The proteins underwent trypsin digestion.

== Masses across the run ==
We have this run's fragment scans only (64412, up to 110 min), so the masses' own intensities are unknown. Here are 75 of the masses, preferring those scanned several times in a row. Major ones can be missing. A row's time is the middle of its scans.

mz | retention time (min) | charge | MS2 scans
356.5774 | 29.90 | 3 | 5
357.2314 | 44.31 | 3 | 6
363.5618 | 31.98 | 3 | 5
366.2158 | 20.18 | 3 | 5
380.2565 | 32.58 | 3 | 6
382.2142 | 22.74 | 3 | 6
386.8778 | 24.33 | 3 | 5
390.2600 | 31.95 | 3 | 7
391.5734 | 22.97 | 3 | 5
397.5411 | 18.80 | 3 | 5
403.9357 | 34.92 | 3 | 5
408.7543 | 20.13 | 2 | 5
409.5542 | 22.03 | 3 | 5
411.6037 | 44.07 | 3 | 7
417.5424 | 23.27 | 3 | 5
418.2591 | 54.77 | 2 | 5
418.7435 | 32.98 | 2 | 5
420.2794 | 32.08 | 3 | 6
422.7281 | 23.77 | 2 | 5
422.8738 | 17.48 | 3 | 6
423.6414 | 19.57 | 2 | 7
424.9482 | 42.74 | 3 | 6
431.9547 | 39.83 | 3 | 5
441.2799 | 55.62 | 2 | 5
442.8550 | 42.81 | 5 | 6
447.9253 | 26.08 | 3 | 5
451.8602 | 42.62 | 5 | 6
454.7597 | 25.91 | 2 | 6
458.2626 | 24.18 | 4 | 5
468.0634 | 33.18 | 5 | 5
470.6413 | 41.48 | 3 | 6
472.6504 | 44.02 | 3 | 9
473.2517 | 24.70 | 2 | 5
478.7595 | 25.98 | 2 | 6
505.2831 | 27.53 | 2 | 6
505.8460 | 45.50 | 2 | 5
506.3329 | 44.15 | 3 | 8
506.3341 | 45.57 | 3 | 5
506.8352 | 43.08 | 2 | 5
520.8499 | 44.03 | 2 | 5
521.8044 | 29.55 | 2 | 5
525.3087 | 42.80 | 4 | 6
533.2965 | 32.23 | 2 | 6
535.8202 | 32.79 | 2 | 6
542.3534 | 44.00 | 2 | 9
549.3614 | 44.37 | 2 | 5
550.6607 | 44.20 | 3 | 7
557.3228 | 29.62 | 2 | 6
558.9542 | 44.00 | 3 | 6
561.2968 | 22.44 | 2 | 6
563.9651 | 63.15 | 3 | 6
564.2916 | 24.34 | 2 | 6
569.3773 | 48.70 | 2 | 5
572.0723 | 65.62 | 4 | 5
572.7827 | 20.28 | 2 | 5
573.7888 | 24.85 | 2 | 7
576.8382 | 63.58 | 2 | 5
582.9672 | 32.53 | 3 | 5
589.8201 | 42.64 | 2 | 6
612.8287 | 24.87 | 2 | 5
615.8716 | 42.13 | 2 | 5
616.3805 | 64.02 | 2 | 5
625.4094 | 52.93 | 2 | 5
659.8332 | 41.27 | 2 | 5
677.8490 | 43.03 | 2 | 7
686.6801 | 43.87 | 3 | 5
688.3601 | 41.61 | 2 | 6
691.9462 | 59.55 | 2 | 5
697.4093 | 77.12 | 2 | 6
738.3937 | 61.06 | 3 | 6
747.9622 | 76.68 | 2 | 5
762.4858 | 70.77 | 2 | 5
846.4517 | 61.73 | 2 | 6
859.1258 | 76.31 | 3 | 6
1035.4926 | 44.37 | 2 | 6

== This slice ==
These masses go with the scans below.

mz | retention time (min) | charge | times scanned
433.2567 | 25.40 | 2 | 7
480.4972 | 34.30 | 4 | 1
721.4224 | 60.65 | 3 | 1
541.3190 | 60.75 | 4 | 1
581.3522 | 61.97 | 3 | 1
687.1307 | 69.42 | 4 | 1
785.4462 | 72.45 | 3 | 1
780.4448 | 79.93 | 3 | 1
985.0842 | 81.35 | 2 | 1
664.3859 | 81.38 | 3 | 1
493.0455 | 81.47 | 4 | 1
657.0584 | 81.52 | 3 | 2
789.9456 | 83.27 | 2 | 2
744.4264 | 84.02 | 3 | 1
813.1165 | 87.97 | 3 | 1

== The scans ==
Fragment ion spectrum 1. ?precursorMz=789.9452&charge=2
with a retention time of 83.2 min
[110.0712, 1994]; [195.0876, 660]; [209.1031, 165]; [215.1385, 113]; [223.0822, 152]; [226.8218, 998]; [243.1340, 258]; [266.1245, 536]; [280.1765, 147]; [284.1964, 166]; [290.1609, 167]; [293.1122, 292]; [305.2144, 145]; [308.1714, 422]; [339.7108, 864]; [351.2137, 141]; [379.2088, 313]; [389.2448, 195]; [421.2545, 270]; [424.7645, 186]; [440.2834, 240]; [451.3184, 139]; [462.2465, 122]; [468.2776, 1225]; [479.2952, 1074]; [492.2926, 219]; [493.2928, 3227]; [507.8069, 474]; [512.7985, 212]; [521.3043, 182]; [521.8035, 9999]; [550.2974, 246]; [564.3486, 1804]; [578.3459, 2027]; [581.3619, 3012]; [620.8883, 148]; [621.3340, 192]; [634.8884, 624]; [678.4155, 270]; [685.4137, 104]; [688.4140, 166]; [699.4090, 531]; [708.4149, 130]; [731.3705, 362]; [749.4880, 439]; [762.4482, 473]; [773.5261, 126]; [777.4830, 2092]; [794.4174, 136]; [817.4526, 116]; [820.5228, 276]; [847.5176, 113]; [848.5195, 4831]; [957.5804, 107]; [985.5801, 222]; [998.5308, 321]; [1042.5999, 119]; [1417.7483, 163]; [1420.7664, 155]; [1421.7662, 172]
Peak identities:
731.3705,y6
998.5308,y9 +PVA
468.2776,b1 +(tmtpro)-Y
581.3619,b2 +L
678.4155,b3 +P
777.4830,b4 +V
848.5195,b5 +A
985.5801,b6 +H
493.2928,b6 2+
1042.5999,b7 +G
521.8035,b7 2+
578.3459,b8 2+ +I
634.8884,b9 2+ +L
699.4090,b10 2+ +E
293.1122,y2-H2O
512.7985,b7-H2O 2+
440.2834,a1
749.4880,a4
820.5228,a5
957.5804,a6
195.0876,internal HG
209.1031,internal AH
215.1385,internal LE-CO
243.1340,internal LE
266.1245,internal AHG
284.1964,internal GIL
308.1714,internal VAH
379.2088,internal AHGI
421.2545,internal HGIL
462.2465,internal PVAHG
110.0712,imm H
305.2144,cleaved tag
Likeliest peptide: (tmtpro)-YLPVAHGILEY, probability 99%

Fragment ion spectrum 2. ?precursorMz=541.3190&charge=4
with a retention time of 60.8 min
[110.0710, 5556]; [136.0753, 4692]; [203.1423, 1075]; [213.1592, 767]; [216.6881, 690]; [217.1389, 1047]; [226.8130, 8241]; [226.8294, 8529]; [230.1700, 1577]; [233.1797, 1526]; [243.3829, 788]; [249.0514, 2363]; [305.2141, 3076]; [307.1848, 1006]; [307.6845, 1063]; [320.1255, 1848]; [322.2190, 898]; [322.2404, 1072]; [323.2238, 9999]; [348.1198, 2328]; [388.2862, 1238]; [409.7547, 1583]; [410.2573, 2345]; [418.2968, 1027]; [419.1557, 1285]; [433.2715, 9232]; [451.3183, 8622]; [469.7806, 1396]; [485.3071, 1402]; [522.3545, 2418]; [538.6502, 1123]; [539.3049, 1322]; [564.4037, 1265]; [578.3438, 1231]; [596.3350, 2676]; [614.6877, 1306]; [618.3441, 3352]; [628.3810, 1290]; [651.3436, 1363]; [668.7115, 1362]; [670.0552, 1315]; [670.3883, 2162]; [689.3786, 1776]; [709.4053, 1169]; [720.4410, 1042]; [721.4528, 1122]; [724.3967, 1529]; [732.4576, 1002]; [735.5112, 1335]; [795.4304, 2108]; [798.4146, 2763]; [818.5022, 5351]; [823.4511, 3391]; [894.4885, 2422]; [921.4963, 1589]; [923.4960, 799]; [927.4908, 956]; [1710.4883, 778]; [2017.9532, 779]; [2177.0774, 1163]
Peak identities:
451.3183,y1 +K(tmtpro)
721.4528,y5
818.5022,y6 +P
409.7547,y6 2+
578.3438,y9 2+ +LSH
433.2715,b1 +(tmtpro)-Q
596.3350,b2 +Y
724.3967,b3 +Q
795.4304,b4 +A
110.0710,imm H
136.0753,imm Y
305.2141,cleaved tag
Likeliest peptide: (tmtpro)-QYQAIVLSHPGGGVK(tmtpro), probability 99%

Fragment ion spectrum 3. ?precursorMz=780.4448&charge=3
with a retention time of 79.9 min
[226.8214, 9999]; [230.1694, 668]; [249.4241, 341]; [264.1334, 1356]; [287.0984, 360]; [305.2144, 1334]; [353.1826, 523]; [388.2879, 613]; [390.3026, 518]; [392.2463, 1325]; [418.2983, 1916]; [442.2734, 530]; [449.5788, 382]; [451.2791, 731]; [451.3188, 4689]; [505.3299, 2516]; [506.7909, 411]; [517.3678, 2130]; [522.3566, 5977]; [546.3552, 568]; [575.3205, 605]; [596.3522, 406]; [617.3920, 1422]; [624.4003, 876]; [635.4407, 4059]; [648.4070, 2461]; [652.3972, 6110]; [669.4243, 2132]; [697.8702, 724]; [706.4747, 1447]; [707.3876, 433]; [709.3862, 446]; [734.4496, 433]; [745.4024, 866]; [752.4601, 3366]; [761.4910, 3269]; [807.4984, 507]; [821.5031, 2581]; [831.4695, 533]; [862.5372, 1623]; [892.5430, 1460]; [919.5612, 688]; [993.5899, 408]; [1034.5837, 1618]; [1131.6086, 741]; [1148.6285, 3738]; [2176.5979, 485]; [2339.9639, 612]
Peak identities:
451.3188,y1 +K(tmtpro)
522.3566,y2 +A
635.4407,y3 +I
706.4747,y4 +A
821.5031,y5 +N(deam)
892.5430,y6 +A
993.5899,y7 +T
596.3522,y9 2+ +PT
418.2983,b1 +(tmtpro)-L
517.3678,b2 +V
648.4070,b3 +M
761.4910,b4 +L
862.5372,b5 +T
919.5612,b6 +G
1034.5837,b7 +D
1148.6285,b8 +N
505.3299,y2-NH3
1131.6086,b8-NH3
390.3026,a1
287.0984,internal GDN
305.2144,cleaved tag
Likeliest peptide: (tmtpro)-LVMLTGDNPTTAN(deam)AIAK(tmtpro), probability 99%

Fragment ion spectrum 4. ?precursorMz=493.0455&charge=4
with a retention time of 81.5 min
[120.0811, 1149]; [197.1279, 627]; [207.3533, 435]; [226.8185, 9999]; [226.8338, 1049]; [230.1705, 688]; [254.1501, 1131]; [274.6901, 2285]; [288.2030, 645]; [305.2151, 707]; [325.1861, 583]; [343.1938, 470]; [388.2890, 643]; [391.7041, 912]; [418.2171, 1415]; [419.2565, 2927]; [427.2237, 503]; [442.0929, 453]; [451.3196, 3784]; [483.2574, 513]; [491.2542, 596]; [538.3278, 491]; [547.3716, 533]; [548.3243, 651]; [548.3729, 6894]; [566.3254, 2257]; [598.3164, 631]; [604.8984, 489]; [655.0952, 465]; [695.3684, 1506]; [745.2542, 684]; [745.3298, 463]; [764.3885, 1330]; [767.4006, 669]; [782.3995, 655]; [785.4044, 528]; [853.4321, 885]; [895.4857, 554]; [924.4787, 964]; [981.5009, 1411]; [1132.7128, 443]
Peak identities:
451.3196,y1 +K(tmtpro)
548.3729,y2 +P
274.6901,y2 2+
419.2565,b1 +(tmtpro)-N
566.3254,b2 +F
695.3684,b3 +E
782.3995,b4 +S
853.4321,b5 +A
924.4787,b6 +A
981.5009,b7 +G
764.3885,b4-H2O
538.3278,a2
120.0811,imm F
305.2151,cleaved tag
Likeliest peptide: (tmtpro)-NFESAAGLTIIPK(tmtpro), probability 99%

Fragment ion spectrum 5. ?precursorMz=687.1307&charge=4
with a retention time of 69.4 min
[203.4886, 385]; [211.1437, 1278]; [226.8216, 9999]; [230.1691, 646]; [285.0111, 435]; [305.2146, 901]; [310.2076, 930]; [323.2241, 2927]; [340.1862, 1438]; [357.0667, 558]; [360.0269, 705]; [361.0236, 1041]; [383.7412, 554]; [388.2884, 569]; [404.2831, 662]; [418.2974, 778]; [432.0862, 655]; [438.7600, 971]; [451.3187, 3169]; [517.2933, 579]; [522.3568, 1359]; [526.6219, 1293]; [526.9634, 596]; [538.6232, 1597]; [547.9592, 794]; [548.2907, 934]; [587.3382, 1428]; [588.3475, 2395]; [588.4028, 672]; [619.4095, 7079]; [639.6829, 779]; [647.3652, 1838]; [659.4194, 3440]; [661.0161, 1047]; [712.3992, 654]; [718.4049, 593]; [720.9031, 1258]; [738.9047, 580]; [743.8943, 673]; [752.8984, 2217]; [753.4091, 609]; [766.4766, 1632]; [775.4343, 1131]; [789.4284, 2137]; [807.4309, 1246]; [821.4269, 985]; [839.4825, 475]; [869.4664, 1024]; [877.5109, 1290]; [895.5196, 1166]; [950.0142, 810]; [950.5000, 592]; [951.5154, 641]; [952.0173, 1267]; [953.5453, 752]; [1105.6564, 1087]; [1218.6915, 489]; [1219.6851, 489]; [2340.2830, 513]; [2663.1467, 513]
Peak identities: nothing assigned
Likeliest peptide: unassigned

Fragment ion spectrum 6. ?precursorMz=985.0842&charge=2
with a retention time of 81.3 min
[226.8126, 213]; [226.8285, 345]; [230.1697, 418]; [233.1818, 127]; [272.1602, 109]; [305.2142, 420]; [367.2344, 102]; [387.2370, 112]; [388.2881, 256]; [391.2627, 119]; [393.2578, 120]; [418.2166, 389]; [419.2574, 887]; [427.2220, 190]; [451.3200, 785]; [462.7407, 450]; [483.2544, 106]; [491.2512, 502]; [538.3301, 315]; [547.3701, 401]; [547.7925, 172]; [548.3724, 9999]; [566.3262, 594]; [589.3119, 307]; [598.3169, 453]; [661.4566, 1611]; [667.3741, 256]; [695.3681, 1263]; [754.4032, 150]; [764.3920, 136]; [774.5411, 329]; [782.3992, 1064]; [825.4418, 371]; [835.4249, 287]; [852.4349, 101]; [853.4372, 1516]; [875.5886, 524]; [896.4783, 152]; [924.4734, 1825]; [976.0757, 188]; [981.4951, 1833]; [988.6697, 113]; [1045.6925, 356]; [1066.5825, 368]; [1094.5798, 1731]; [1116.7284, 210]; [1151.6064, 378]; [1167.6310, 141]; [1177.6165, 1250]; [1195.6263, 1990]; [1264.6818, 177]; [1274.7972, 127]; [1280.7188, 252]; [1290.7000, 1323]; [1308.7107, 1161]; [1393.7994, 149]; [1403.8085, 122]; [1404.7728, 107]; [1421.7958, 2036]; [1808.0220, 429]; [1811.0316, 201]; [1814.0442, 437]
Same neutral mass as scan 4, at another charge and at about the same time. Recurring here: scan 4's b2, b3, b4, b5, b6, b7, y1 and y2.
Peak identities:
451.3200,y1 +K(tmtpro)
548.3724,y2 +P
661.4566,y3 +I
774.5411,y4 +I
875.5886,y5 +T
988.6697,y6 +L
1045.6925,y7 +G
1116.7284,y8 +A
1274.7972,y10 +SA
419.2574,b1 +(tmtpro)-N
566.3262,b2 +F
695.3681,b3 +E
782.3992,b4 +S
853.4372,b5 +A
924.4734,b6 +A
981.4951,b7 +G
1094.5798,b8 +L
1195.6263,b9 +T
1308.7107,b10 +I
1421.7958,b11 +I
764.3920,b4-H2O
835.4249,b5-H2O
1177.6165,b9-H2O
1290.7000,b10-H2O
1404.7728,b11-NH3
391.2627,a1
538.3301,a2
667.3741,a3
754.4032,a4
825.4418,a5
896.4783,a6
1066.5825,a8
1167.6310,a9
1280.7188,a10
1393.7994,a11
976.0757,precursor-H2O 2+
272.1602,internal GLT
305.2142,cleaved tag
Likeliest peptide: (tmtpro)-NFESAAGLTIIPK(tmtpro), probability 99%

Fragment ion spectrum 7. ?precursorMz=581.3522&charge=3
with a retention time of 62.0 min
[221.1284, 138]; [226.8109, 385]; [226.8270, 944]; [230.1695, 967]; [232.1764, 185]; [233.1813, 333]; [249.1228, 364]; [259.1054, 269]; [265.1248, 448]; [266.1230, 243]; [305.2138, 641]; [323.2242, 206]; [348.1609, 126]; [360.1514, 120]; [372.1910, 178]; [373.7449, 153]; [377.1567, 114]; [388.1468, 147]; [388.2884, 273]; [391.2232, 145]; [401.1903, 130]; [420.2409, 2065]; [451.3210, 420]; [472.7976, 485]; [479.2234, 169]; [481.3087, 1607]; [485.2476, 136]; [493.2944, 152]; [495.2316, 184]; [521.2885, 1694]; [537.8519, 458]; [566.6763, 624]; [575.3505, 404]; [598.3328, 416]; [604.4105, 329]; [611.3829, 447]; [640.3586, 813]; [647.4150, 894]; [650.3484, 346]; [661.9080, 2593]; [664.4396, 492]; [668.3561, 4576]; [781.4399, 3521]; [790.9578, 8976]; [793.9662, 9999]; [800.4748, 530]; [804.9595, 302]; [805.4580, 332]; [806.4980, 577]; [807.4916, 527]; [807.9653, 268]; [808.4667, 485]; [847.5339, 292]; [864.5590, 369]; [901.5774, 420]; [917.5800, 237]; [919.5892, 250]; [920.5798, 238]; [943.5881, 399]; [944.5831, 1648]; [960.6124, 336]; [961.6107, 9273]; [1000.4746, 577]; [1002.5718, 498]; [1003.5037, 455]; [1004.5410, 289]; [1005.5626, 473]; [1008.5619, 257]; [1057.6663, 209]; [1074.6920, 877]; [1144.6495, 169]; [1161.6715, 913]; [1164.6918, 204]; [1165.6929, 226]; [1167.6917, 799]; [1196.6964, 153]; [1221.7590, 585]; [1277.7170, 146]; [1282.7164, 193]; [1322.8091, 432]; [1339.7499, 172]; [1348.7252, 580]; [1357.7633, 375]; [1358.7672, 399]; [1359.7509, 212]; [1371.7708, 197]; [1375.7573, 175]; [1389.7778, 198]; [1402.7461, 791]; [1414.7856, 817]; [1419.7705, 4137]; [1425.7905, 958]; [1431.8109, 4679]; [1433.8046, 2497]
Peak identities:
664.4396,y3 +GK(tmtpro)R
864.5590,y5 +TV
961.6107,y6 +P
481.3087,y6 2+
1074.6920,y7 +I
537.8519,y7 2+
1221.7590,y8 +F
611.3829,y8 2+
1322.8091,y9 +T
661.9080,y9 2+
420.2409,b1 +(tmtpro)-D
521.2885,b2 +T
668.3561,b3 +F
781.4399,b4 +I
647.4150,y3-NH3
373.7449,y4-NH3 2+
847.5339,y5-NH3
944.5831,y6-NH3
472.7976,y6-NH3 2+
1057.6663,y7-NH3
650.3484,b3-H2O
493.2944,a2
640.3586,a3
575.3505,precursor-H2O 3+
305.2138,cleaved tag
Likeliest peptide: (tmtpro)-DTFIPTVGK(tmtpro)R, probability 99%

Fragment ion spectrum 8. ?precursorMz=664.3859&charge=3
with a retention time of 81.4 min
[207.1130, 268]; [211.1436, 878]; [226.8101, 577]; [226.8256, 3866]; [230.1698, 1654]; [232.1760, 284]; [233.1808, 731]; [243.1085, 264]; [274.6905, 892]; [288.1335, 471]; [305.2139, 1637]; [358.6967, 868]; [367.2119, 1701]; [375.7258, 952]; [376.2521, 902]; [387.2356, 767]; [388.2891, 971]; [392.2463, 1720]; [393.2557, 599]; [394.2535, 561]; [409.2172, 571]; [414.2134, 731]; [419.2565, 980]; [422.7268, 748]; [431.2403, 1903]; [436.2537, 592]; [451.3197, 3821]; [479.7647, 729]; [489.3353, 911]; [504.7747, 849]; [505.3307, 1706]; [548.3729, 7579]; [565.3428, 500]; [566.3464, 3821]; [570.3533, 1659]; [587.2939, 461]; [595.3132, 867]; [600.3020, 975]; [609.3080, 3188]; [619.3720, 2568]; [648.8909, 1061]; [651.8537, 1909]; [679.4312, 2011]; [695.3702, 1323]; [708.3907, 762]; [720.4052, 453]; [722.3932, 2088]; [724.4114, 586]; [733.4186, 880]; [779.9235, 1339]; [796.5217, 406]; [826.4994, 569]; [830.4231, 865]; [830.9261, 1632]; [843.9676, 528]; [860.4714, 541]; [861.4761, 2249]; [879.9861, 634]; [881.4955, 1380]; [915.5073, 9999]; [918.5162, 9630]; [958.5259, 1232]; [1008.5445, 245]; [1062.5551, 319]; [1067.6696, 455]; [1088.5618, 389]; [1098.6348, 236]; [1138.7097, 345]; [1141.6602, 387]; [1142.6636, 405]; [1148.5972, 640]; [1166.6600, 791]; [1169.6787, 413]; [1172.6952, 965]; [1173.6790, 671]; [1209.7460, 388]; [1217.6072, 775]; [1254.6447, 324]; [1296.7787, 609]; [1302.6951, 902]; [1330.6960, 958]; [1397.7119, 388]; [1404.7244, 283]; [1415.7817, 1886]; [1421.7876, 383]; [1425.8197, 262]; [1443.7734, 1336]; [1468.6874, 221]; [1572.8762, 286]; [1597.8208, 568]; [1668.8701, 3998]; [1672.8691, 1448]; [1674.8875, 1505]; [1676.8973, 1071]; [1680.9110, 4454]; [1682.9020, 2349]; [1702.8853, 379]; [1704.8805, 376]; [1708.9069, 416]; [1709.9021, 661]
Peak identities: nothing assigned
Likeliest peptide: not identified

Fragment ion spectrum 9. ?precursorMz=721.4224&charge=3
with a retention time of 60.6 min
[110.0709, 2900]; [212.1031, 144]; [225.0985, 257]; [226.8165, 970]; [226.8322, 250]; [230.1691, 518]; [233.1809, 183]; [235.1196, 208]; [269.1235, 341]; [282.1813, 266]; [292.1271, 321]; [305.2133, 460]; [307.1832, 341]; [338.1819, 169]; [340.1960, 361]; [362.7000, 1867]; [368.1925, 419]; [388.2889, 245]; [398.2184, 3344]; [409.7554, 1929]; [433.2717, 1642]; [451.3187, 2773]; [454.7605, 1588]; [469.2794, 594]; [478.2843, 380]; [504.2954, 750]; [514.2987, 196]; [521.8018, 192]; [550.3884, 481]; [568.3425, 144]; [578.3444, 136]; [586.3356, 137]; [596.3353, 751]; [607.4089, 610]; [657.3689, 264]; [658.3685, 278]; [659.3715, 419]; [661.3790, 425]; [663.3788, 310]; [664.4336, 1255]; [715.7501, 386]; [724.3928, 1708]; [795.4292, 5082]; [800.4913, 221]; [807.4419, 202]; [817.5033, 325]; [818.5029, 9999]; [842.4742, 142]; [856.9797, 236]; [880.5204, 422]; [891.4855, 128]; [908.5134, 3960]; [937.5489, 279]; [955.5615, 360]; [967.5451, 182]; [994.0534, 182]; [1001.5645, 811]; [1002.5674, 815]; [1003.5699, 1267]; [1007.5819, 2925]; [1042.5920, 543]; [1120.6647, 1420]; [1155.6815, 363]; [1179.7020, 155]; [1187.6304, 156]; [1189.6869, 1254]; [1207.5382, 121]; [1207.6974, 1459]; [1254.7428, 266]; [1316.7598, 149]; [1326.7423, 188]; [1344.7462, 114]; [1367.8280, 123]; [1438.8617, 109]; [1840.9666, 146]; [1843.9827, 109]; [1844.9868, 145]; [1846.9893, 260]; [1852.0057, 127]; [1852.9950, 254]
The same neutral mass as scan 2, in a different charge state and at about the same time. Recurring here: that scan's b1, b2, b3, b4, y1, y6, y6 2+ and y9 2+.
Peak identities:
451.3187,y1 +K(tmtpro)
550.3884,y2 +V
607.4089,y3 +G
664.4336,y4 +G
818.5029,y6 +PG
409.7554,y6 2+
955.5615,y7 +H
478.2843,y7 2+
1042.5920,y8 +S
521.8018,y8 2+
1155.6815,y9 +L
578.3444,y9 2+
1254.7428,y10 +V
1367.8280,y11 +I
1438.8617,y12 +A
433.2717,b1 +(tmtpro)-Q
596.3353,b2 +Y
724.3928,b3 +Q
795.4292,b4 +A
908.5134,b5 +I
1007.5819,b6 +V
1120.6647,b7 +L
1207.6974,b8 +S
1344.7462,b9 +H
856.9797,y14-NH3 2+
891.4855,b5-NH3
1189.6869,b8-H2O
1326.7423,b9-H2O
568.3425,a2
880.5204,a5
1179.7020,a8
1316.7598,a9
715.7501,precursor-NH3 3+
212.1031,internal PGG
225.0985,internal SH
235.1196,internal HP
269.1235,internal PGGG
292.1271,internal YQ
338.1819,internal LSH
368.1925,internal PGGGV
110.0709,imm H
305.2133,cleaved tag
Likeliest peptide: (tmtpro)-QYQAIVLSHPGGGVK(tmtpro), probability 99%

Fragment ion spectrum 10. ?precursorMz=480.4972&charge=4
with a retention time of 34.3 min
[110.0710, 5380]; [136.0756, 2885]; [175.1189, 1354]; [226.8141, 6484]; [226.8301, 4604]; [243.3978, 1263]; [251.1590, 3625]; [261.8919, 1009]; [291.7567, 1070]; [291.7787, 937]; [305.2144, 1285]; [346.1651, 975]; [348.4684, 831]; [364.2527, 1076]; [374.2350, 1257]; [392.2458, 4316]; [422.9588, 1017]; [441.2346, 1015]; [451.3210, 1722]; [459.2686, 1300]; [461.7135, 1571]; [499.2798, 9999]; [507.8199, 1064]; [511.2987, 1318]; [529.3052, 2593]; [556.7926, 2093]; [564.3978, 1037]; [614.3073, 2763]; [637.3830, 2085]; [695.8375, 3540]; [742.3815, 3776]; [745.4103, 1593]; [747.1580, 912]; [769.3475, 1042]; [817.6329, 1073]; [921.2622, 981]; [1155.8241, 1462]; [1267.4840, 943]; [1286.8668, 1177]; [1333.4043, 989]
Peak identities:
175.1189,y1 +R
459.2686,y4 +VGQ
742.3815,y7 +PGE
499.2798,y9 2+ +VR
556.7926,y10 2+ +D
614.3073,y11 2+ +D
695.8375,y12 2+ +Y
392.2458,b1 +(tmtpro)-S
529.3052,b2 +H
461.7135,b5 2+ +YDD
441.2346,y8-NH3 2+
511.2987,b2-H2O
364.2527,a1
110.0710,imm H
136.0756,imm Y
305.2144,cleaved tag
Likeliest peptide: (tmtpro)-SHYDDVRPGEVGQR, probability 99%

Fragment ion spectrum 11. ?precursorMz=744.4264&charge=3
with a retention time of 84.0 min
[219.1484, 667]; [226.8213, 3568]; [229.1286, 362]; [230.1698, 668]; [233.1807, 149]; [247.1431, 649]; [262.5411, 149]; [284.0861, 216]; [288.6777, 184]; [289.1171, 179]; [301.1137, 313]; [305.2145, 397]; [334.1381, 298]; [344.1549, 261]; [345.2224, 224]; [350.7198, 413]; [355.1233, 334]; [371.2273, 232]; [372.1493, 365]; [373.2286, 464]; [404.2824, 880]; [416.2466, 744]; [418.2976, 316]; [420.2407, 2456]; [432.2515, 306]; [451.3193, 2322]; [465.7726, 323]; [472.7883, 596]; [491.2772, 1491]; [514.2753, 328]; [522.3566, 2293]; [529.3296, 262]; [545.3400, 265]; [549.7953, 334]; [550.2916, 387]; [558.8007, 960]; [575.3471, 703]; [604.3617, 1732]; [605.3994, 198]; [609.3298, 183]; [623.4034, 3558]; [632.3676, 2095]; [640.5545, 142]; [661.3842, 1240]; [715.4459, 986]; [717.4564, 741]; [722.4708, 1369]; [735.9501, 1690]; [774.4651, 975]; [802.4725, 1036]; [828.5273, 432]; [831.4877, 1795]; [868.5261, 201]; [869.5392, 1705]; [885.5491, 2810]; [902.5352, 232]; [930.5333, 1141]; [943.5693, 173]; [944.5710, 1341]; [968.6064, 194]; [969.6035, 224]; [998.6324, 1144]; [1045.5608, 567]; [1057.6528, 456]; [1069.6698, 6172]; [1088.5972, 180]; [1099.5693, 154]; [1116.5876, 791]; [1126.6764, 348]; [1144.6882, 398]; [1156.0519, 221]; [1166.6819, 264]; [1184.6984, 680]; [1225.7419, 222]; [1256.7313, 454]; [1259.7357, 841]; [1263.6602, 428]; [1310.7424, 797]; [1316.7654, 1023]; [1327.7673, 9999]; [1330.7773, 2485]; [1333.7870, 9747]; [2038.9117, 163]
Peak identities:
451.3193,y1 +K(tmtpro)
522.3566,y2 +A
623.4034,y3 +T
722.4708,y4 +V
869.5392,y5 +F
968.6064,y6 +V
404.2824,b1 +(tmtpro)-V
575.3471,b3 +GN
632.3676,b4 +G
802.4725,b6 +IG
930.5333,b7 +Q
1045.5608,b8 +N(deam)
1116.5876,b9 +A
1263.6602,b10 +F
1099.5693,b9-NH3
902.5352,a7
1088.5972,a9
301.1137,internal GQN(deam)
334.1381,internal N(deam)AF
372.1493,internal GQN(deam)A
305.2145,cleaved tag
969.6035,y6 M+1
Likeliest peptide: (tmtpro)-VGNGIGQN(deam)AFVFVTAK(tmtpro), probability 98%

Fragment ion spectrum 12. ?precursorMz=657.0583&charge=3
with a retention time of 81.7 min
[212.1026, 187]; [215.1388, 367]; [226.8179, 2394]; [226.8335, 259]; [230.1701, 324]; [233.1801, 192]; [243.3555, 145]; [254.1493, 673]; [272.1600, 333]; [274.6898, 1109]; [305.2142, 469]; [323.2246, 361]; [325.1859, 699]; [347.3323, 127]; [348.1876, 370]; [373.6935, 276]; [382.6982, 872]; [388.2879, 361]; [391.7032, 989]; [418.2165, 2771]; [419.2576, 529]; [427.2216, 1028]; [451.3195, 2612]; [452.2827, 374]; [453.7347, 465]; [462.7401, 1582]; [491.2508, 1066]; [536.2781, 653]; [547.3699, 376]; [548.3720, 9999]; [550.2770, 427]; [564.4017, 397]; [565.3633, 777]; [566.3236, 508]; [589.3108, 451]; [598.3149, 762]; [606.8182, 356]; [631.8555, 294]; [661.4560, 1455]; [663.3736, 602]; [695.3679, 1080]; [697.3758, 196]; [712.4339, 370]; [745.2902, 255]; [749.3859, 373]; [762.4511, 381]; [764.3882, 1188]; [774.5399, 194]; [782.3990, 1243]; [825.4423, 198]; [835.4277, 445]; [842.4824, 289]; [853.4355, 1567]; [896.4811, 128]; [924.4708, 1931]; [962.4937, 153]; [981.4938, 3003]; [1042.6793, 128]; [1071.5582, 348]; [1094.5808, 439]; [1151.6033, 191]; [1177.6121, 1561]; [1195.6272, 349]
Same neutral mass as scan 4, at another charge and at about the same time. The peaks in common include scan 4's b3, b4, b5, b6, b7, y1, y2 and y2 2+.
Peak identities:
451.3195,y1 +K(tmtpro)
548.3720,y2 +P
274.6898,y2 2+
661.4560,y3 +I
774.5399,y4 +I
419.2576,b1 +(tmtpro)-N
566.3236,b2 +F
695.3679,b3 +E
782.3990,b4 +S
853.4355,b5 +A
924.4708,b6 +A
981.4938,b7 +G
1094.5808,b8 +L
1195.6272,b9 +T
764.3882,b4-H2O
835.4277,b5-H2O
1177.6121,b9-H2O
825.4423,a5
896.4811,a6
215.1388,internal LT
254.1493,internal GLT-H2O
272.1600,internal GLT
305.2142,cleaved tag
Likeliest peptide: (tmtpro)-NFESAAGLTIIPK(tmtpro), probability 99%

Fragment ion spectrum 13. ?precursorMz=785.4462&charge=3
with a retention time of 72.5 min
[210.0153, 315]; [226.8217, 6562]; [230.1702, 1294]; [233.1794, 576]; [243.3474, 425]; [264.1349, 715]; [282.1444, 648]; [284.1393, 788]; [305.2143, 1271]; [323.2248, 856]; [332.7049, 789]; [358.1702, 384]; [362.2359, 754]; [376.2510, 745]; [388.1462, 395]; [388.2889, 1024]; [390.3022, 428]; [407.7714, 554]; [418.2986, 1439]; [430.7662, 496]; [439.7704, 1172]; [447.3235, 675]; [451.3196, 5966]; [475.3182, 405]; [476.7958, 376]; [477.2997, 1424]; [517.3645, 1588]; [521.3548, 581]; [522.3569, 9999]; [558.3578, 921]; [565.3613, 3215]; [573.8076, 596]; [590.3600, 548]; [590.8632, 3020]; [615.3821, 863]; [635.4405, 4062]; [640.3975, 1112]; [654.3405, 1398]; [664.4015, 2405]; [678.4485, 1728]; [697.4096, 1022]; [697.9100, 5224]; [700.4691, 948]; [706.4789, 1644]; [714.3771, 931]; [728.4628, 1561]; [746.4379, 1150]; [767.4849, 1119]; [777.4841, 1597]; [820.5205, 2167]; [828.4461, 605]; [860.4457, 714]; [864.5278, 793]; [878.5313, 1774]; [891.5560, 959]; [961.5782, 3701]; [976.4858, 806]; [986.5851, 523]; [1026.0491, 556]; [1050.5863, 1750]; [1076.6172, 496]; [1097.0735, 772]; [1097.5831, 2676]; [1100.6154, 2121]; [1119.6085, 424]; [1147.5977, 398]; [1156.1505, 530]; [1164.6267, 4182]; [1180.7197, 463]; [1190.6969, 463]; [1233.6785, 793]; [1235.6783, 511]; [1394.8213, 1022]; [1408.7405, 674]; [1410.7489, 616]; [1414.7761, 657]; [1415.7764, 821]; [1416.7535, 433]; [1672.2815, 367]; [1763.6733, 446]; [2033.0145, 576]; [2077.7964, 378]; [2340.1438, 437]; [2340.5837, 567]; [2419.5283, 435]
Against scan 3, this peptide measures about 15.00 Da heavier. Shared peaks include that scan's b1, b2, y1, y2, y3 and y4.
Peak identities:
451.3196,y1 +K(tmtpro)
522.3569,y2 +A
635.4405,y3 +I
706.4789,y4 +A
820.5205,y5 +N
891.5560,y6 +A
1190.6969,y9 +PTT
418.2986,b1 +(tmtpro)-L
517.3645,b2 +V
664.4015,b3 +M(ox)
777.4841,b4 +L
878.5313,b5 +T
1050.5863,b7 +GD
1164.6267,b8 +N
1076.6172,y8-NH3
986.5851,b7-CH4SO
1147.5977,b8-NH3
390.3022,a1
358.1702,internal TANA
388.1462,internal TGDN
305.2143,cleaved tag
Likeliest peptide: (tmtpro)-LVM(ox)LTGDNPTTANAIAK(tmtpro), probability 99%
Looks chimeric with: (tmtpro)-K(tmtpro)TDLNVDPWINK(tmtpro) [z=3] - y2 565.3613, y3 678.4485, y4 864.5278, y5 961.5782, b5 1180.7197, b7 1394.8213

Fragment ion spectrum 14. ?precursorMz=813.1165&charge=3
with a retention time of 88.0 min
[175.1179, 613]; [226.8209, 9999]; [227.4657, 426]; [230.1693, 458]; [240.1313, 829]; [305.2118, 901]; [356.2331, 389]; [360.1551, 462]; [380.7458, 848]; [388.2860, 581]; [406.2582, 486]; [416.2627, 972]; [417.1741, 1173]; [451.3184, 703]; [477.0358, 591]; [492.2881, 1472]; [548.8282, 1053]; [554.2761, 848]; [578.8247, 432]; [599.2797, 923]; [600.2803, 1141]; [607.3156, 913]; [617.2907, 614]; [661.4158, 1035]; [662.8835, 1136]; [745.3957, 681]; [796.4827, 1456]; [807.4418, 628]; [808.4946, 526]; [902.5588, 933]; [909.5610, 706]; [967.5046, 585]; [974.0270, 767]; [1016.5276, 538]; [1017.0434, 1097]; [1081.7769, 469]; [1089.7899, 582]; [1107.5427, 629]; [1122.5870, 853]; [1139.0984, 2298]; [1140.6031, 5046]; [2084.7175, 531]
Peak identities:
175.1179,y1 +R
492.2881,y4 +FVA
607.3156,y5 +D
1107.5427,y9
554.2761,y9 2+
1016.5276,y19 2+
406.2582,b1 +(tmtpro)-T
661.4158,b4 +VGV
902.5588,b7 +VAA
807.4418,precursor-NH3 3+
305.2118,cleaved tag
Likeliest peptide: (tmtpro)-TVGVVAALLSDTQRDDFVAR, probability 90%

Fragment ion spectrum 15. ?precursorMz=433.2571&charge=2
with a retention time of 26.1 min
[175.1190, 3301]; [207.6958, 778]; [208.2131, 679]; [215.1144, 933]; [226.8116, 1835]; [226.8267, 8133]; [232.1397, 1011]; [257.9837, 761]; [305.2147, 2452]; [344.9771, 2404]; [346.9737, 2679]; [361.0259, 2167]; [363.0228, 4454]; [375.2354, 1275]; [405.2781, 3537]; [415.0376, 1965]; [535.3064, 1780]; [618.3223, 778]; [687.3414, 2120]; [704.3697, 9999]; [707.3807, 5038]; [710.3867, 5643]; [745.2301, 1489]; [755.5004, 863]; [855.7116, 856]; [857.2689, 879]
Peak identities: nothing assigned
Likeliest peptide: not identified

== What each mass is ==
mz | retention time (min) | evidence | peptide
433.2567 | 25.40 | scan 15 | unknown
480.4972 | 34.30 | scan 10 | (tmtpro)-SHYDDVRPGEVGQR
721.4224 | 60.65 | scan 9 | (tmtpro)-QYQAIVLSHPGGGVK(tmtpro)
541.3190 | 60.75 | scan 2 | (tmtpro)-QYQAIVLSHPGGGVK(tmtpro)
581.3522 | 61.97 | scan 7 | (tmtpro)-DTFIPTVGK(tmtpro)R
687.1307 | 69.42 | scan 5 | unknown
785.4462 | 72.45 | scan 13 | (tmtpro)-LVM(ox)LTGDNPTTANAIAK(tmtpro)
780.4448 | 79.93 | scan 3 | (tmtpro)-LVMLTGDNPTTAN(deam)AIAK(tmtpro)
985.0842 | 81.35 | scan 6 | (tmtpro)-NFESAAGLTIIPK(tmtpro)
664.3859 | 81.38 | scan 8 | unknown
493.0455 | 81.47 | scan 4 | (tmtpro)-NFESAAGLTIIPK(tmtpro)
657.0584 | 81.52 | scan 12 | (tmtpro)-NFESAAGLTIIPK(tmtpro)
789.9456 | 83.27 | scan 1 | (tmtpro)-YLPVAHGILEY
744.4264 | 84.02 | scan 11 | (tmtpro)-VGNGIGQN(deam)AFVFVTAK(tmtpro)
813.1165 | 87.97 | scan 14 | (tmtpro)-TVGVVAALLSDTQRDDFVAR